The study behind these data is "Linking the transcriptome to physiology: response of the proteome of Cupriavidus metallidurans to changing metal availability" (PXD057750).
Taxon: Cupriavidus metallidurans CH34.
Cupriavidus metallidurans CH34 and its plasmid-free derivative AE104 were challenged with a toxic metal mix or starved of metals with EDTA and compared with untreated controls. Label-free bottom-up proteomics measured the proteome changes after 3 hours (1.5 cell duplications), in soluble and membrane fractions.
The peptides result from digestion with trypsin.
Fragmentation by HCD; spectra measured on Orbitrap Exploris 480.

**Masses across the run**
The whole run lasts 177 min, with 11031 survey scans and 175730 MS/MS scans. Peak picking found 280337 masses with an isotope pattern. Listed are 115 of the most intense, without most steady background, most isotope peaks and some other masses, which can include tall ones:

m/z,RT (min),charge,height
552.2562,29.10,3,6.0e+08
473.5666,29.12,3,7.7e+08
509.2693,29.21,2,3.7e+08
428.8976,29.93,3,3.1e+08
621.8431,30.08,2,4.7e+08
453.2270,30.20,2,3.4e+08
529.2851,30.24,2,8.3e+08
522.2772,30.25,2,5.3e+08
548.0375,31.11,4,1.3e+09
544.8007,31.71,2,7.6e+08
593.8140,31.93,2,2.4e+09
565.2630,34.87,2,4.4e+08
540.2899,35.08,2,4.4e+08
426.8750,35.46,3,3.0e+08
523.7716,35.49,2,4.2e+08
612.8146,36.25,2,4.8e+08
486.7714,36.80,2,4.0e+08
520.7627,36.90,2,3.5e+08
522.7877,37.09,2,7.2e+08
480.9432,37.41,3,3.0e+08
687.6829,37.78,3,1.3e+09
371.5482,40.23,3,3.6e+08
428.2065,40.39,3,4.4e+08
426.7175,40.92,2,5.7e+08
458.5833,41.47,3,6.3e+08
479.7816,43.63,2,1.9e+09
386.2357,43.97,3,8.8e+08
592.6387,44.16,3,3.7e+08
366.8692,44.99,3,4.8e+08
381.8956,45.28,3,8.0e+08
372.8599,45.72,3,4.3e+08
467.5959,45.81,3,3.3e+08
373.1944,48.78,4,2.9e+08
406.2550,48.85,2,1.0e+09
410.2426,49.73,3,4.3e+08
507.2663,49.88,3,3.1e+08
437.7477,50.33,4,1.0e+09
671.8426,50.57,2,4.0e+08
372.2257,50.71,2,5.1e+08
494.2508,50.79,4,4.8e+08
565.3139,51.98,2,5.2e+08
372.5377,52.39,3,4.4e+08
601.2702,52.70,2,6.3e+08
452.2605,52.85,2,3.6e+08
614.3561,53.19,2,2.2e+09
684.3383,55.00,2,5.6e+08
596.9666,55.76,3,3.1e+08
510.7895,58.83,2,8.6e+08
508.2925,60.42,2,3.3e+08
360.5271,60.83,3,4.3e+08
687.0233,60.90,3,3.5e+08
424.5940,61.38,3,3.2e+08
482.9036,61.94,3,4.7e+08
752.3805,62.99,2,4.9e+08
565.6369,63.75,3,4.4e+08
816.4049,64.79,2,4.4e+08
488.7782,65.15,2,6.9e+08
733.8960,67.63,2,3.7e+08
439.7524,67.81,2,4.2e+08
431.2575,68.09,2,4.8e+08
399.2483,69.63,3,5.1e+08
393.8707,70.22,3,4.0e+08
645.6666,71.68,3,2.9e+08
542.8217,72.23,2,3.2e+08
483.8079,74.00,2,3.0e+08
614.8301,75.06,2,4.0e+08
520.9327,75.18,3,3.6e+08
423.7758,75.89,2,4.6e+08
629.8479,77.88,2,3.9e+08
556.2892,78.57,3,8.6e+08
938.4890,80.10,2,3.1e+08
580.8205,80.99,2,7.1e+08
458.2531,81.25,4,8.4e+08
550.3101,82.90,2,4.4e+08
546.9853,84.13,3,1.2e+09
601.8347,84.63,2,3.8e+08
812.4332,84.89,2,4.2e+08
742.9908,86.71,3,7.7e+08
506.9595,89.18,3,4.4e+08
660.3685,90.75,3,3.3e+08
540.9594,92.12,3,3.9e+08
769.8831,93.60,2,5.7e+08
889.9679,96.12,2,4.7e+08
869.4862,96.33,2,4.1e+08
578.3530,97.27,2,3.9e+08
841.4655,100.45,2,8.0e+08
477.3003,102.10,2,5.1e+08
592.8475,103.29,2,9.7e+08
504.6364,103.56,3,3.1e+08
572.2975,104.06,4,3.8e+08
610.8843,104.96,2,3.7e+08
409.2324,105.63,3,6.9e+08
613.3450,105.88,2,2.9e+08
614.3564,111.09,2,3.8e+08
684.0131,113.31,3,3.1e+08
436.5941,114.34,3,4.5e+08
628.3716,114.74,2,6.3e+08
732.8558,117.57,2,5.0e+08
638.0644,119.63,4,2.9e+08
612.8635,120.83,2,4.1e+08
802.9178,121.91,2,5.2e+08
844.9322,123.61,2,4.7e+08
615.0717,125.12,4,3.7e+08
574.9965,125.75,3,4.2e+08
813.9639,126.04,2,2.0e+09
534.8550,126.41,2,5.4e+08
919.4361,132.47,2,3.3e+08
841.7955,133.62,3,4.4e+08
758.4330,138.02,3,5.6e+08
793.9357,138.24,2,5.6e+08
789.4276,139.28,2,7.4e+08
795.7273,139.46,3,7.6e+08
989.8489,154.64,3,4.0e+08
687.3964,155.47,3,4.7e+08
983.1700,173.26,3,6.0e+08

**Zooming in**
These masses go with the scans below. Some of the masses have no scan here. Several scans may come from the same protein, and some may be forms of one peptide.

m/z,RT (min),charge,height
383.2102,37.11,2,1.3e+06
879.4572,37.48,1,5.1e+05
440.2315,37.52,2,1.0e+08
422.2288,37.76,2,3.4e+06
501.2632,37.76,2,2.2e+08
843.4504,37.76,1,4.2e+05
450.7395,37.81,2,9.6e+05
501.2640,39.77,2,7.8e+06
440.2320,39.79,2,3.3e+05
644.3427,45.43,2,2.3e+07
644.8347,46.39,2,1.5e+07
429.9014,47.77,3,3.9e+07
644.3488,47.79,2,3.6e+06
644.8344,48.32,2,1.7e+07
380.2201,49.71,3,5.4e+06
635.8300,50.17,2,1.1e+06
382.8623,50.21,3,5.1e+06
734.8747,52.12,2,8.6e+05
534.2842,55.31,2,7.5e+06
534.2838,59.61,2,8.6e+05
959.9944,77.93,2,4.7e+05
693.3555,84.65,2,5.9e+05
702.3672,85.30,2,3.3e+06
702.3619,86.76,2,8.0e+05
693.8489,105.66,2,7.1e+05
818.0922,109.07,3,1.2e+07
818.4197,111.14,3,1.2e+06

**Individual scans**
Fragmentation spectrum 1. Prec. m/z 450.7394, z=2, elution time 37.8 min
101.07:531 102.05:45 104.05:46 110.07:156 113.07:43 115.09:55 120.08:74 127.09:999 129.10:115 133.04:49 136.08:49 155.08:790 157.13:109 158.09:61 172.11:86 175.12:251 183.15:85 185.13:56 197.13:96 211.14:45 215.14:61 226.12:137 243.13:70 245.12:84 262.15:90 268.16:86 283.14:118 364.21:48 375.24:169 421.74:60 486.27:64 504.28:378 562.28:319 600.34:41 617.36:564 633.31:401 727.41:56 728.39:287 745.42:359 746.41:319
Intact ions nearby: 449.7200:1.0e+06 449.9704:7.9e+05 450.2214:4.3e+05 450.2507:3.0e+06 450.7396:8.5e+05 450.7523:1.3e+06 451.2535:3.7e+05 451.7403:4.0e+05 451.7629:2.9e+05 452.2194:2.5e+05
Match: GPLAGVC(cam)AR
Probability correct: 98%
Peak identities: {"a2": 127.09, "Imm-C(cam)": 133.04, "b2": 155.08, "internal LA-28": 157.13, "y1-17": 158.09, "y1": 175.12, "internal PL-28": 183.15, "internal LA": 185.13, "internal PL": 211.14, "b3": 268.16, "y5": 562.28, "y6": 633.31}

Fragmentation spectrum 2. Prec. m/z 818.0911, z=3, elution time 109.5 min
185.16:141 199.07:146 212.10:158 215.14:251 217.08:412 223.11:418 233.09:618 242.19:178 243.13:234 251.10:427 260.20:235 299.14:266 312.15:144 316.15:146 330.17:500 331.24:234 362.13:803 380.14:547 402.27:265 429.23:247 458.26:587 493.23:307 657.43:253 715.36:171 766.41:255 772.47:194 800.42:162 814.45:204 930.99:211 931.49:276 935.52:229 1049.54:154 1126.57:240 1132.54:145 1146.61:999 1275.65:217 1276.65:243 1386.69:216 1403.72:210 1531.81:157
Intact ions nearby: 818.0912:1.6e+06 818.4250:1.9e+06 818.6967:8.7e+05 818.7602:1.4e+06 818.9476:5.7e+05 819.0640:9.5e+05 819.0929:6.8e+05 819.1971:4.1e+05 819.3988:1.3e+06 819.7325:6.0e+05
Match: YSELVSEIKQEPNYDAALAALK
Probability correct: 99%
Peak identities: {"internal SE-18": 199.07, "internal PN": 212.10, "internal EL-28": 215.14, "internal SE": 217.08, "a2": 223.11, "b2-18": 233.09, "y2-18": 242.19, "internal EL": 243.13, "b2": 251.10, "y2": 260.20, "internal SEL-18": 312.15, "internal VSE": 316.15, "internal SEL": 330.17, "y3": 331.24, "b3-18": 362.13, "b3": 380.14, "y4": 402.27, "internal SELV": 429.23, "internal SEIK": 458.26, "b4": 493.23, "y7": 657.43, "y14(2+)": 766.41, "y8": 772.47, "y15-17(2+)": 814.45, "y17(2+)": 930.99, "y17(2+) iso1": 931.49, "y9": 935.52, "b9": 1049.54, "y11": 1146.61, "y12": 1275.65, "y12 iso1": 1276.65, "b12-17": 1386.69, "b12": 1403.72, "y14": 1531.81}

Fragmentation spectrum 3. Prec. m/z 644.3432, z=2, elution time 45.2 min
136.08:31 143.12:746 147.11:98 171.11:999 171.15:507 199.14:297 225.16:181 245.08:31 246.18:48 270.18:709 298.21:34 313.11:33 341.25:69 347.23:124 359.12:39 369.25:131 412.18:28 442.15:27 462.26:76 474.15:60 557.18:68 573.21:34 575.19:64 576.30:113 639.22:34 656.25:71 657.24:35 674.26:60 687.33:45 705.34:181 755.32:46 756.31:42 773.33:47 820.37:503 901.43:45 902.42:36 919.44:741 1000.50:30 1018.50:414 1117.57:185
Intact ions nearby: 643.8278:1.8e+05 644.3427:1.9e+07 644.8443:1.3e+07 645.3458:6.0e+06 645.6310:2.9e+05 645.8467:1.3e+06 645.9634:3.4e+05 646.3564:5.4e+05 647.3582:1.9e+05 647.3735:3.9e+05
Match: AVVVVDENDTVK
Probability correct: 99%
Peak identities: {"a2": 143.12, "y1": 147.11, "b2": 171.11, "internal VV-28": 171.15, "internal VV": 199.14, "internal DE": 245.08, "y2": 246.18, "b3": 270.18, "internal VVV": 298.21, "a4": 341.25, "y3": 347.23, "internal DEN": 359.12, "b4": 369.25, "y4": 462.26, "internal DEND": 474.15, "y5": 576.30, "y6-18": 687.33, "y6": 705.34, "y7": 820.37, "y8-18": 901.43, "y8-17": 902.42, "y8": 919.44, "y9-18": 1000.50, "y9": 1018.50, "y10": 1117.57}

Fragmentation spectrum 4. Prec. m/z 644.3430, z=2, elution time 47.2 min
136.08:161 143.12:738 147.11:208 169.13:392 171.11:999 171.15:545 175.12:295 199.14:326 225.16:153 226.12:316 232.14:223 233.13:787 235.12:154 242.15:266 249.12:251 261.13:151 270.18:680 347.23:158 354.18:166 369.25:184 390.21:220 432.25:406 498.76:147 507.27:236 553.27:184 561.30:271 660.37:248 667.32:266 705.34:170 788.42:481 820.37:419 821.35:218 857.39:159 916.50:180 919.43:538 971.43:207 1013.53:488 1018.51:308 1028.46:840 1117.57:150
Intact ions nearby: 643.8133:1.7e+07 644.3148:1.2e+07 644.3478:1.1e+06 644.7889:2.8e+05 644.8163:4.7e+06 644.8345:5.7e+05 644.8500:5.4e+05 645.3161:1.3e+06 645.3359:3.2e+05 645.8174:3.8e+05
Same precursor as scan 3, but 2 min later. The peaks in common include scan 3's b4, y1, y3, y6, y7, y8, y9 and y10.
Match: AVVVVDENDTVK
Probability correct: 99%
Peak identities: {"a2": 143.12, "y1": 147.11, "b2": 171.11, "b3": 270.18, "y3": 347.23, "b4": 369.25, "y6": 705.34, "y7": 820.37, "y8": 919.43, "y9": 1018.51, "y10": 1117.57}

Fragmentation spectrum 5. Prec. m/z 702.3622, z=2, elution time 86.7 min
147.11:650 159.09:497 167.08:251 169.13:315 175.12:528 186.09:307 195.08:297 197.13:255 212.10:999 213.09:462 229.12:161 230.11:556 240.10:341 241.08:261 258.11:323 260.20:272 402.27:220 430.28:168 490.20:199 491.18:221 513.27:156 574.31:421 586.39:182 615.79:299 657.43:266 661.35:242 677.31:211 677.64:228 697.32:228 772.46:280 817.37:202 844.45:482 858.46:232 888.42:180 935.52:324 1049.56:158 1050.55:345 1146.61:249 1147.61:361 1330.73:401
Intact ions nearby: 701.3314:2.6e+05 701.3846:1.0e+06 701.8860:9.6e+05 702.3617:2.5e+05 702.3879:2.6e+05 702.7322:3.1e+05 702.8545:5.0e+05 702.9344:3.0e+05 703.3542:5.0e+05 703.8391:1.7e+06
Relative to scan 2, the neutral mass is about 1048.54 Da lighter. The peaks in common include scan 2's y2, y4, y7, y8, y9 and y11.
Match: QEPNYDAALAALK
Probability correct: 99%
Peak identities: {"y1": 147.11, "a2": 230.11, "b2-18": 240.10, "b2-17": 241.08, "b2": 258.11, "y2": 260.20, "y4": 402.27, "internal PNYD": 490.20, "y6": 586.39, "y7": 657.43, "y8": 772.46, "y9": 935.52, "y10": 1049.56, "y11": 1146.61}

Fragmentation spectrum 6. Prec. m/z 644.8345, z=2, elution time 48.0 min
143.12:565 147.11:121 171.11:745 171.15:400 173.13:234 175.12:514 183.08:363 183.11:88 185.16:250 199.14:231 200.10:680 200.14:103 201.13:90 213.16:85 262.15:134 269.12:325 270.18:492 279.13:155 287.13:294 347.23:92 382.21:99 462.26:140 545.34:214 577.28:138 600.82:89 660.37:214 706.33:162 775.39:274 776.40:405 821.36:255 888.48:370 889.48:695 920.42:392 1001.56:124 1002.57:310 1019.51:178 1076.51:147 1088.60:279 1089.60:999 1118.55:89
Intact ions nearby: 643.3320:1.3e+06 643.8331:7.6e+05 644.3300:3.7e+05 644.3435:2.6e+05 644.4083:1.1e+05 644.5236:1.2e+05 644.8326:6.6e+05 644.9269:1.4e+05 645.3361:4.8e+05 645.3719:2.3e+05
Relative to scan 3, this peptide measures about 0.98 Da heavier. Recurring here: scan 3's b2, b3, y1, y3 and y4. Moved by the same mass: that scan's y5 to 577.28, y6 to 706.33, y7 to 821.36, y8 to 920.42, y10 to 1118.55.
Match: AVVVVDEN(deam)DTVK
Probability correct: 99%
Peak identities: {"a2": 143.12, "y1": 147.11, "b2": 171.11, "b3": 270.18, "y3": 347.23, "y4": 462.26, "y5": 577.28, "y6": 706.33, "y7": 821.36, "y8": 920.42, "y10": 1118.55}

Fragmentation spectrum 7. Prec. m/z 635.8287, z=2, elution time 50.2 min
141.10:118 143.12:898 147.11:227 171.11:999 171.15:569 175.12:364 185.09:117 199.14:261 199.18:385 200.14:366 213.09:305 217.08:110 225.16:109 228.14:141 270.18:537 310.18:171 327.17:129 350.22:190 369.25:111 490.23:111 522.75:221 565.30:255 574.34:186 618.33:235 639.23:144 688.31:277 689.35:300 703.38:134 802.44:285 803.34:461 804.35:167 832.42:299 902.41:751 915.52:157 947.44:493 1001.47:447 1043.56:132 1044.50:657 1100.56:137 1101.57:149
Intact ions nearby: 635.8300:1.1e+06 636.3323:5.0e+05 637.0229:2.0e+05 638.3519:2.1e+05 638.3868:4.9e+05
Relative to scan 4, this peptide measures about 17.03 Da lighter. Shared peaks include scan 4's b2, b3, b4 and y1. Shifted by that mass: that scan's y6 to 688.31, y7 to 803.34, y8 to 902.41, y9 to 1001.47.
Match: AVVVVDEN(-nh3)DTVK
Probability correct: 70%
Peak identities: {"a2": 143.12, "y1": 147.11, "b2": 171.11, "internal VV-28": 171.15, "internal VV": 199.14, "internal DT": 217.08, "b3": 270.18, "b4": 369.25, "y6": 688.31, "y7": 803.34, "y8": 902.41, "y9": 1001.47}

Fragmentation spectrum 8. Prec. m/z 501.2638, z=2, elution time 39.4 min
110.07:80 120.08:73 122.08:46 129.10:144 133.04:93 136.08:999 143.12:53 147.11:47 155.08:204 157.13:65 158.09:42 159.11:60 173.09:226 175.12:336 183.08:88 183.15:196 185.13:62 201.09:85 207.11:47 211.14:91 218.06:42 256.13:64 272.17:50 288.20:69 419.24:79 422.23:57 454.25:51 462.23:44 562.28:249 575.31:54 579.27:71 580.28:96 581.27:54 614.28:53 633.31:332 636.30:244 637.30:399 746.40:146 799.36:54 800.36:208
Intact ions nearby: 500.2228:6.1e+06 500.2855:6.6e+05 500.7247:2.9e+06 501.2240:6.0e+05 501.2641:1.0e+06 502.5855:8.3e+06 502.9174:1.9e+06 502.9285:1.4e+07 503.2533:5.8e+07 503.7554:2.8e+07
Against scan 1, the neutral mass is about 101.05 Da heavier. Shared peaks include that scan's y1, y5 and y6. Shifted by that mass: scan 1's b2 to 256.13 (b3 here).
Match: TGPLAGVC(cam)AR
Probability correct: 99%
Peak identities: {"Imm-C(cam)": 133.04, "y1-17": 158.09, "y1": 175.12, "b3": 256.13, "y8(2+)": 422.23, "y5": 562.28, "y6": 633.31, "y7": 746.40}
Probable second peptide in the scan: EAYGC(cam)MIR [z=2] - b2 201.09, y2 288.20, y3 419.24, y4 579.27, y5 636.30, y6 799.36

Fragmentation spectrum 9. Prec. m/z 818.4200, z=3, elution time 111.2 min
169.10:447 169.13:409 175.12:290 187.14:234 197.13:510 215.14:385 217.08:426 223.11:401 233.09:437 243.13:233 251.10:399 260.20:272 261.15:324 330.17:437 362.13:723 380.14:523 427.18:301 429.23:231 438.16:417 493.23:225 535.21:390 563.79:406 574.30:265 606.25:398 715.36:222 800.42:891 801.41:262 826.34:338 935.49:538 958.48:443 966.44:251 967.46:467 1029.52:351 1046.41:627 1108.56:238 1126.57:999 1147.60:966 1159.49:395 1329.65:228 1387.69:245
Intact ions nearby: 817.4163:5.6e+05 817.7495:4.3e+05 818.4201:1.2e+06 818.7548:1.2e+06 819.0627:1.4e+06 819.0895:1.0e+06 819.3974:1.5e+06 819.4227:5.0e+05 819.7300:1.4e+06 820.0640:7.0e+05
Relative to scan 2, this peptide measures about 0.99 Da heavier. Recurring here: that scan's b2, b3, b4 and y2. Shifted by that mass: scan 2's y11 to 1147.60.
Match: YSELVSEIKQEPN(deam)YDAALAALK
Probability correct: 50%
Peak identities: {"a2": 223.11, "b2-18": 233.09, "b2": 251.10, "y2": 260.20, "internal SEL": 330.17, "b3-18": 362.13, "b3": 380.14, "internal SELV": 429.23, "b4": 493.23, "y11(2+)": 574.30, "y11": 1147.60}

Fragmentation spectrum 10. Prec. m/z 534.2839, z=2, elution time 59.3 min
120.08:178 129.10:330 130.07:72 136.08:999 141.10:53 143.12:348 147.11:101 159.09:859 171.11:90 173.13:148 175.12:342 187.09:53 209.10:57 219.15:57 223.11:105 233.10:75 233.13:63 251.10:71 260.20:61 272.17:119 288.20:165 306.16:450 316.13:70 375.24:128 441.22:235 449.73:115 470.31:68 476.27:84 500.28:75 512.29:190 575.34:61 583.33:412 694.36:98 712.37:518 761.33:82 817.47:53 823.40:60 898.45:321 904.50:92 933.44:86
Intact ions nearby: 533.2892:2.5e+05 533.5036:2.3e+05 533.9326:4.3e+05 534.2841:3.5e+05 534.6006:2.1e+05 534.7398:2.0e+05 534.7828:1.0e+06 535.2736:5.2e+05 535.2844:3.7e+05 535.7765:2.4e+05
Relative to scan 2, this peptide measures about 1384.70 Da lighter. Recurring here: that scan's b2 and y2. Moved by the same mass: scan 2's y14 to 147.11 (y1 here).
Match: YSELVSEIK
Probability correct: 99%
Peak identities: {"y1-18": 129.10, "Imm-Y": 136.08, "y1": 147.11, "a2": 223.11, "b2": 251.10, "y2": 260.20, "y4": 476.27, "y5": 575.34, "y7": 817.47, "y8": 904.50}

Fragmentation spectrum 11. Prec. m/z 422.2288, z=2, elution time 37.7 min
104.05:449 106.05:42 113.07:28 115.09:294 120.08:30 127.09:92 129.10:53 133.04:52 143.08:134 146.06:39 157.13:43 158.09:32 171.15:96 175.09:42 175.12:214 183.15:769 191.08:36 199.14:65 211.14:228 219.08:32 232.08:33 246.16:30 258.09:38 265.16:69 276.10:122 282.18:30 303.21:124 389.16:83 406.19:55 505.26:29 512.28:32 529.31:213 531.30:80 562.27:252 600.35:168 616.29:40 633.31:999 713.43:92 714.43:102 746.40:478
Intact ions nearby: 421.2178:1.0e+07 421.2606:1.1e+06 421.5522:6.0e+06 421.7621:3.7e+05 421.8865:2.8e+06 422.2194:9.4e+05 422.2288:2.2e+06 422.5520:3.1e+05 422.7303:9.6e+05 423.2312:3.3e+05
Compared with scan 1, the neutral mass is about 57.02 Da lighter. Shared peaks include that scan's y1, y5 and y6. Moved by the same mass: that scan's b3 to 211.14 (b2 here).
Match: PLAGVC(cam)AR
Probability correct: 99%
Peak identities: {"Imm-C(cam)": 133.04, "y1-17": 158.09, "y1": 175.12, "a2": 183.15, "b2": 211.14, "internal C(cam)A": 232.08, "y2": 246.16, "b3": 282.18, "y3-17": 389.16, "y3": 406.19, "y4": 505.26, "y5": 562.27, "y6-17": 616.29, "y6": 633.31, "y7": 746.40}

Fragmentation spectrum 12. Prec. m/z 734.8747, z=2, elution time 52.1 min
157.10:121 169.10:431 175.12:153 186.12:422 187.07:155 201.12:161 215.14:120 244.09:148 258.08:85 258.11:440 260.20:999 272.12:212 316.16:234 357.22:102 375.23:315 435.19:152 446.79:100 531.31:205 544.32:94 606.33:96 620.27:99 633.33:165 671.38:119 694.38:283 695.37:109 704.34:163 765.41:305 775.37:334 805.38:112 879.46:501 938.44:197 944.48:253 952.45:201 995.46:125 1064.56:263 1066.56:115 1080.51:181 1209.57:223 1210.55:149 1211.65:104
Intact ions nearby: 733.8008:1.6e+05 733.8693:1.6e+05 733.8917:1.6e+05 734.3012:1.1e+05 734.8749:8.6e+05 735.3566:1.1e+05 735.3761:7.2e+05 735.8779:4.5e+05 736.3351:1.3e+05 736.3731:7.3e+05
Match: GAEFK(cam)NAYGVDIK
Probability correct: 90%
Peak identities: {"internal GV": 157.10, "b3": 258.11, "y2": 260.20, "internal GVD": 272.12, "y3-18": 357.22, "y3": 375.23, "internal YGVD": 435.19, "y5": 531.31, "y10(2+)": 606.33, "y6": 694.38, "b6": 704.34, "y7": 765.41, "b7": 775.37, "y8": 879.46, "b8": 938.44, "b9": 995.46, "y9": 1064.56, "b11": 1209.57, "y10": 1211.65}

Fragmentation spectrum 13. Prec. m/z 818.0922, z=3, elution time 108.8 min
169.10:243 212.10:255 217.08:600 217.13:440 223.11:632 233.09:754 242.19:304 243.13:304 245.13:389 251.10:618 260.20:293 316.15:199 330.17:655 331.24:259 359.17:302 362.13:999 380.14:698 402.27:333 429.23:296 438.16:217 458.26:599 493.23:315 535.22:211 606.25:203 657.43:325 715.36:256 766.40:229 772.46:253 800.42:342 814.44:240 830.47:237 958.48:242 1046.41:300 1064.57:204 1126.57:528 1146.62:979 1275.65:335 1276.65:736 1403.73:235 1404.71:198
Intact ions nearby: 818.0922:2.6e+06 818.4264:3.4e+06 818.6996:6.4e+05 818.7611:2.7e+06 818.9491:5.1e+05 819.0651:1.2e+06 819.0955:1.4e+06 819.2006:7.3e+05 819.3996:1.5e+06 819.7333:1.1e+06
Same precursor as scan 2. Recurring here: scan 2's y2, y3, y4, y7, y8, y11, y12 and y14(2+).
Match: YSELVSEIKQEPNYDAALAALK
Probability correct: 99%
Peak identities: {"internal PN": 212.10, "internal SE": 217.08, "a2": 223.11, "b2-18": 233.09, "y2-18": 242.19, "internal EL": 243.13, "b2": 251.10, "y2": 260.20, "internal VSE": 316.15, "internal SEL": 330.17, "y3": 331.24, "b3-18": 362.13, "b3": 380.14, "y4": 402.27, "internal SELV": 429.23, "internal SEIK": 458.26, "b4": 493.23, "y7": 657.43, "y14(2+)": 766.40, "y8": 772.46, "y15-17(2+)": 814.44, "y11": 1146.62, "y12": 1275.65, "b12": 1403.73}

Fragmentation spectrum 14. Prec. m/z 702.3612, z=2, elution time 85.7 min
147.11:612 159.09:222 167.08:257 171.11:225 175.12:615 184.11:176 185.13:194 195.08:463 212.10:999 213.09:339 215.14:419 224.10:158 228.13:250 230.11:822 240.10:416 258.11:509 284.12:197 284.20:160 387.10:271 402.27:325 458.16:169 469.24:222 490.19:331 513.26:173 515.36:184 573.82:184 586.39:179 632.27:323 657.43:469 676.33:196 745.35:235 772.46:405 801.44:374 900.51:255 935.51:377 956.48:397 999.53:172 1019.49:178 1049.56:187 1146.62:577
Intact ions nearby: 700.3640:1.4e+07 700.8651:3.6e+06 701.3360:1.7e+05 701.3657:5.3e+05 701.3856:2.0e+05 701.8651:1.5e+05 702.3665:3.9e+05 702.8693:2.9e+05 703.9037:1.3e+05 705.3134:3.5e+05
The same precursor as scan 5. Shared peaks include that scan's y1, y4, y6, y7, y8, y9, y10 and y11.
Match: QEPNYDAALAALK
Probability correct: 99%
Peak identities: {"y1": 147.11, "internal AL": 185.13, "a2": 230.11, "b2-18": 240.10, "b2": 258.11, "y4": 402.27, "y5": 515.36, "y11(2+)": 573.82, "y6": 586.39, "b5": 632.27, "y7": 657.43, "y8": 772.46, "y9": 935.51, "y10": 1049.56, "y11": 1146.62}

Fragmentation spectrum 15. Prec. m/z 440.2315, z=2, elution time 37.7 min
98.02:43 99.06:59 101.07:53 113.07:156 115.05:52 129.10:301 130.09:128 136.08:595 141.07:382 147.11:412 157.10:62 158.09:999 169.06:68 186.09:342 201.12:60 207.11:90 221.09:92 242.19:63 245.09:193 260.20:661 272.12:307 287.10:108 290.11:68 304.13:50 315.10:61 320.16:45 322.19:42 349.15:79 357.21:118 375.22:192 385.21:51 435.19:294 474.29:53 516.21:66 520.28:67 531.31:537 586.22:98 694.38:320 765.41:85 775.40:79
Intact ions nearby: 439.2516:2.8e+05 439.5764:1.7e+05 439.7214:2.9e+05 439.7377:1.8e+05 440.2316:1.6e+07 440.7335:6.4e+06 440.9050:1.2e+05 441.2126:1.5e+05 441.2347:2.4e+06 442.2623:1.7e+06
Relative to scan 12, this peptide measures about 589.29 Da lighter. Shared peaks include scan 12's y2, y3, y5, y6 and y7. Shifted by that mass: scan 12's b7 to 186.09 (b2 here), b8 to 349.15 (b3 here).
Match: NAYGVDIK
Probability correct: 99%
Peak identities: {"y1-18": 129.10, "y1-17": 130.09, "Imm-Y": 136.08, "y1": 147.11, "internal GV": 157.10, "a2": 158.09, "b2-17": 169.06, "b2": 186.09, "internal YG": 221.09, "y2-18": 242.19, "y2": 260.20, "internal GVD": 272.12, "internal YGV": 320.16, "b3": 349.15, "y3-18": 357.21, "y3": 375.22, "internal GVDI": 385.21, "internal YGVD": 435.19, "y4": 474.29, "y5": 531.31, "y6": 694.38, "y7": 765.41}

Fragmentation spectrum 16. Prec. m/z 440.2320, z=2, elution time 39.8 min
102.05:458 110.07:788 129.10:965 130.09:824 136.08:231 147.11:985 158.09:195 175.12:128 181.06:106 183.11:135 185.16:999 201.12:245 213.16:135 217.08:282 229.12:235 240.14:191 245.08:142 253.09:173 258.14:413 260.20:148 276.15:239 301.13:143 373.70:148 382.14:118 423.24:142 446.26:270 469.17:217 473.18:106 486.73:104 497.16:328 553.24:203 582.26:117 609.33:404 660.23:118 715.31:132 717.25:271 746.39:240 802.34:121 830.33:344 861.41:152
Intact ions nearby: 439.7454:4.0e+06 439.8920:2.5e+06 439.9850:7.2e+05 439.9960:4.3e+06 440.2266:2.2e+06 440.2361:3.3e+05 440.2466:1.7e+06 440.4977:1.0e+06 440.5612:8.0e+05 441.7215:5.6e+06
Match: NAYGVDIK
Probability correct: 90%
Peak identities: {"y1-18": 129.10, "y1-17": 130.09, "Imm-Y": 136.08, "y1": 147.11, "a2": 158.09, "y2": 260.20}
Probable second peptide in the scan: VLDEDHYGLEK [z=3] - b2 213.16, y2 276.15, y4 446.26, y5 609.33, y6 746.39, y7 861.41

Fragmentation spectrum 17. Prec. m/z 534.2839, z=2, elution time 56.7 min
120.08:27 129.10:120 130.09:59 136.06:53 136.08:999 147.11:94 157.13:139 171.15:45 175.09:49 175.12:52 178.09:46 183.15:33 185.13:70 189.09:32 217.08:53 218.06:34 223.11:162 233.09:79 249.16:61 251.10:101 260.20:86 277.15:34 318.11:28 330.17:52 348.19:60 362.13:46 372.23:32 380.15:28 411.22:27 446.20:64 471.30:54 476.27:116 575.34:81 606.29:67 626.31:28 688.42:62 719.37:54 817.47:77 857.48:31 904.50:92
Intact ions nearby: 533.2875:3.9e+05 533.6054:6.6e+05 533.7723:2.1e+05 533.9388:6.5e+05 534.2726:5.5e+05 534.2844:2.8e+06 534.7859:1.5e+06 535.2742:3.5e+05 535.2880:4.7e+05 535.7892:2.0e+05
Same precursor as scan 10, but 3 min earlier. Shared peaks include scan 10's b2, y1, y2, y4, y5, y7 and y8.
Match: YSELVSEIK
Probability correct: 99%
Peak identities: {"y1-18": 129.10, "y1-17": 130.09, "Imm-Y": 136.08, "y1": 147.11, "internal SE-28": 189.09, "internal SE": 217.08, "a2": 223.11, "b2-18": 233.09, "b2": 251.10, "y2": 260.20, "internal SEL": 330.17, "b3-18": 362.13, "b3": 380.15, "y4": 476.27, "y5": 575.34, "y6": 688.42, "y7": 817.47, "y8": 904.50}

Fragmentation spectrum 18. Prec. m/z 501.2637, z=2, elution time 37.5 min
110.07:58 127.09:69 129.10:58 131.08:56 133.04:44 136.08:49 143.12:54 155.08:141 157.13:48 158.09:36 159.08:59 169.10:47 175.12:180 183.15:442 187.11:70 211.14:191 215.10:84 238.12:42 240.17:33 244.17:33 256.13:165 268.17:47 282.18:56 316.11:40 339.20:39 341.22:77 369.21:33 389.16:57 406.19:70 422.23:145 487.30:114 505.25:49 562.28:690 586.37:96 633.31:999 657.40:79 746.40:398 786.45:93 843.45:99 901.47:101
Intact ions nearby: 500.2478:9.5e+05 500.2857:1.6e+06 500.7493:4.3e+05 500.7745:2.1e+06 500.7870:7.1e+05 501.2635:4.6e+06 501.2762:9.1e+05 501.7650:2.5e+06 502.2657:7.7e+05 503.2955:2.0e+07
Same precursor as scan 8, but 2 min earlier. Recurring here: scan 8's b3, y1, y5, y6, y7 and y8(2+).
Match: TGPLAGVC(cam)AR
Probability correct: 99%
Peak identities: {"internal GP-28": 127.09, "a2": 131.08, "Imm-C(cam)": 133.04, "internal GP": 155.08, "y1-17": 158.09, "b2": 159.08, "y1": 175.12, "internal PL-28": 183.15, "internal PL": 211.14, "b3-18": 238.12, "b3": 256.13, "internal GPL": 268.17, "internal PLA": 282.18, "internal GPLA": 339.20, "a4": 341.22, "b4": 369.21, "y3-17": 389.16, "y3": 406.19, "y8(2+)": 422.23, "y4": 505.25, "y5": 562.28, "y6": 633.31, "y7": 746.40, "y8": 843.45}
Probable second peptide in the scan: VDEAVAQLR [z=2] - b2 215.10, y4 487.30, y5 586.37, y6 657.40, y7 786.45, y8 901.47

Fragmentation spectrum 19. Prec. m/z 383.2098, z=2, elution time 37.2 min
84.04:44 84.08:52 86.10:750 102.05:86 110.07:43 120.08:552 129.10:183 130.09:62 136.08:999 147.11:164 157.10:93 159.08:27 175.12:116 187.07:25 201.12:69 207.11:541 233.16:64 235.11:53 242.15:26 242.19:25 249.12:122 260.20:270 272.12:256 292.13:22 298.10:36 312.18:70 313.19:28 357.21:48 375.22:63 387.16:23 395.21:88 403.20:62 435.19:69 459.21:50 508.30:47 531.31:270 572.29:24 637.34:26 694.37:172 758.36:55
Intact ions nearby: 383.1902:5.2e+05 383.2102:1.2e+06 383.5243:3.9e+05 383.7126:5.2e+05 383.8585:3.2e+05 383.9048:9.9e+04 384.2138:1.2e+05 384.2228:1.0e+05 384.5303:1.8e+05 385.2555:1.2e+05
Against scan 15, the neutral mass is about 114.04 Da lighter. Recurring here: that scan's y1, y2, y3, y5 and y6. Moved by the same mass: scan 15's b3 to 235.11 (b2 here).
Match: AYGVDIK
Probability correct: 99%
Peak identities: {"Imm-K-17": 84.08, "Imm-L/I": 86.10, "y1-18": 129.10, "y1-17": 130.09, "Imm-Y": 136.08, "y1": 147.11, "internal GV": 157.10, "a2": 207.11, "b2": 235.11, "y2-18": 242.19, "y2": 260.20, "internal GVD": 272.12, "b3": 292.13, "y3-18": 357.21, "y3": 375.22, "y5": 531.31, "y6": 694.37}

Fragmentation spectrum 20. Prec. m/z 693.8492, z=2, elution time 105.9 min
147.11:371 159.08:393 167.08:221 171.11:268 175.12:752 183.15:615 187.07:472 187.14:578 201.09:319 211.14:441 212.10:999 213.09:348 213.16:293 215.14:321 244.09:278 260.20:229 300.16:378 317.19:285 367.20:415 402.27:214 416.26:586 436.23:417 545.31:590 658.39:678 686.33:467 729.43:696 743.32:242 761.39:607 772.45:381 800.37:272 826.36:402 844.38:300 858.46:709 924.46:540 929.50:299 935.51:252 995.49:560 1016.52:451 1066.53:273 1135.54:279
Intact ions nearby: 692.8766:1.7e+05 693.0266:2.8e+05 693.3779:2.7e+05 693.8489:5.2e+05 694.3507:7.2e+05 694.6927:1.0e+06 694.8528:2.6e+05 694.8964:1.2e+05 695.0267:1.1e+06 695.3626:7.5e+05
Compared with scan 14, this peptide measures about 17.02 Da lighter. Shared peaks include scan 14's y1, y4, y8 and y9.
Match: (pyro)-QEPNYDAALAALK
Probability correct: 90%
Peak identities: {"y1": 147.11, "a2": 213.09, "y2": 260.20, "y4": 402.27, "y8": 772.45, "y9": 935.51}

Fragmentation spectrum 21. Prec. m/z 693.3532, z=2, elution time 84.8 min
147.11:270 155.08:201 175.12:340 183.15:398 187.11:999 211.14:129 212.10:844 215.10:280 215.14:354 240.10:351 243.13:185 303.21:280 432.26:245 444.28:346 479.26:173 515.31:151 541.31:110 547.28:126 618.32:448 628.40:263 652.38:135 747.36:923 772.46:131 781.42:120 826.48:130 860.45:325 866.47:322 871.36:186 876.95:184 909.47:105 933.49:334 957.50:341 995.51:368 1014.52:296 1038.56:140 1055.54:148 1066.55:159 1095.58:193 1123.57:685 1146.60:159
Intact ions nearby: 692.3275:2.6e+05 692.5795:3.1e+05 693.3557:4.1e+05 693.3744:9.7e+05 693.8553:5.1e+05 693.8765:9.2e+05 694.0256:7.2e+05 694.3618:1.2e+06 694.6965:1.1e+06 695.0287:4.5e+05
Match: no reliable match

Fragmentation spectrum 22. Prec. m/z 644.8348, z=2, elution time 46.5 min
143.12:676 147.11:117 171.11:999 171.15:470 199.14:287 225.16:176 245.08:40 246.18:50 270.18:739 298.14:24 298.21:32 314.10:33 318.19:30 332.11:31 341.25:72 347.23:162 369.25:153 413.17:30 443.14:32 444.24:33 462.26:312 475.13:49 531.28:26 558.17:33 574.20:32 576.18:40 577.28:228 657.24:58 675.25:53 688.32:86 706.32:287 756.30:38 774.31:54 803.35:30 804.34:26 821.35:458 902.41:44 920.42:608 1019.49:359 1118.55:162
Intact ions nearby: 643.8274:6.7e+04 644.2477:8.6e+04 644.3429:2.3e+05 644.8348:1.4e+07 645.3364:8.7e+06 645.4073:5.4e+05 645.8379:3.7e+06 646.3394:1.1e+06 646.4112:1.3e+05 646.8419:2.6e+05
Same precursor as scan 6, but 2 min earlier. The peaks in common include that scan's y1, y3, y4, y5, y6, y7, y8 and y10.
Match: AVVVVDEN(deam)DTVK
Probability correct: 99%
Peak identities: {"a2": 143.12, "y1": 147.11, "b2": 171.11, "internal VV-28": 171.15, "internal VV": 199.14, "internal DE": 245.08, "y2": 246.18, "b3": 270.18, "internal VVV": 298.21, "internal N(deam)DT-18": 314.10, "internal N(deam)DT": 332.11, "a4": 341.25, "y3": 347.23, "b4": 369.25, "y4-18": 444.24, "y4": 462.26, "internal DEN(deam)D": 475.13, "y5": 577.28, "y6-18": 688.32, "y6": 706.32, "y7-18": 803.35, "y7": 821.35, "y8-18": 902.41, "y8": 920.42, "y9": 1019.49, "y10": 1118.55}

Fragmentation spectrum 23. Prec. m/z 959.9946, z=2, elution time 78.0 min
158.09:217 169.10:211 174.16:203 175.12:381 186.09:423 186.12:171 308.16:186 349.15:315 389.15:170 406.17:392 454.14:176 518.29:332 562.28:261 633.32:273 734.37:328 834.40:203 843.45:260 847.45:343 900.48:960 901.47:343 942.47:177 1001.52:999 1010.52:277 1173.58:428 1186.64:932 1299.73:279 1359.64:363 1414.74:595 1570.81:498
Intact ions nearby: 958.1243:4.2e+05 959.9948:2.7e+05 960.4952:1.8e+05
Relative to scan 8, the neutral mass is about 917.46 Da heavier. Shared peaks include scan 8's y1, y5 and y6. Shifted by that mass: scan 8's b3 to 1173.58 (b11 here).
Match: NAYGVDIK(cam)TGPLAGVC(cam)AR
Probability correct: 75%
Peak identities: {"a2": 158.09, "y1": 175.12, "b2": 186.09, "b3": 349.15, "b4-17": 389.15, "b4": 406.17, "y5": 562.28, "y6": 633.32, "y8": 843.45, "y9": 900.48, "y10": 1001.52, "b11": 1173.58, "y11": 1186.64, "y12": 1299.73, "b14": 1414.74, "y15": 1570.81}

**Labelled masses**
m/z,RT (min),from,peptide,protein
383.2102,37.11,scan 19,AYGVDIK,tpx
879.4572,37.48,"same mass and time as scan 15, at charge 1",NAYGVDIK,tpx
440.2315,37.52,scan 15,NAYGVDIK,tpx
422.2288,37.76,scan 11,PLAGVC(cam)AR,tpx
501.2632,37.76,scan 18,TGPLAGVC(cam)AR,tpx
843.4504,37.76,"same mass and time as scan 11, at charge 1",PLAGVC(cam)AR,tpx
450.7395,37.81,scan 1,GPLAGVC(cam)AR,tpx
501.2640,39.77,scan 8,TGPLAGVC(cam)AR,tpx
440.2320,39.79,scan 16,NAYGVDIK,tpx
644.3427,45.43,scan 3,AVVVVDENDTVK,tpx
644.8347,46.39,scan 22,AVVVVDEN(deam)DTVK,tpx
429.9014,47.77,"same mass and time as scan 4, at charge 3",AVVVVDENDTVK,tpx
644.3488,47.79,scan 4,AVVVVDENDTVK,tpx
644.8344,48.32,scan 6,AVVVVDEN(deam)DTVK,tpx
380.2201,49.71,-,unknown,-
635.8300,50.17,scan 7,AVVVVDEN(-nh3)DTVK (uncertain),"tpx, if the peptide is right"
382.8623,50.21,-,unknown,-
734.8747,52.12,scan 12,GAEFK(cam)NAYGVDIK,tpx
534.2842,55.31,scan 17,YSELVSEIK,tpx
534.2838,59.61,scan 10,YSELVSEIK,tpx
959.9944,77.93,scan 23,NAYGVDIK(cam)TGPLAGVC(cam)AR (uncertain),"tpx, if the peptide is right"
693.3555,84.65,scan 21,unknown,-
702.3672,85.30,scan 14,QEPNYDAALAALK,tpx
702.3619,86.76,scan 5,QEPNYDAALAALK,tpx
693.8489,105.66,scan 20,(pyro)-QEPNYDAALAALK,tpx
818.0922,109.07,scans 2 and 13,YSELVSEIKQEPNYDAALAALK,tpx
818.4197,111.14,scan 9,YSELVSEIKQEPN(deam)YDAALAALK (uncertain),"tpx, if the peptide is right"

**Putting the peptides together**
- Scans 1, 2, 3, 4, 5, 6, 8, 10, 11, 12, 13, 14, 15, 16, 17, 18, 19, 20 and 22: 10 peptides of Thiol peroxidase (tpx, Q1LIT6). These scans cover residues 110-166 of its 166 residues. Scans 7, 9 and 23 may belong here too.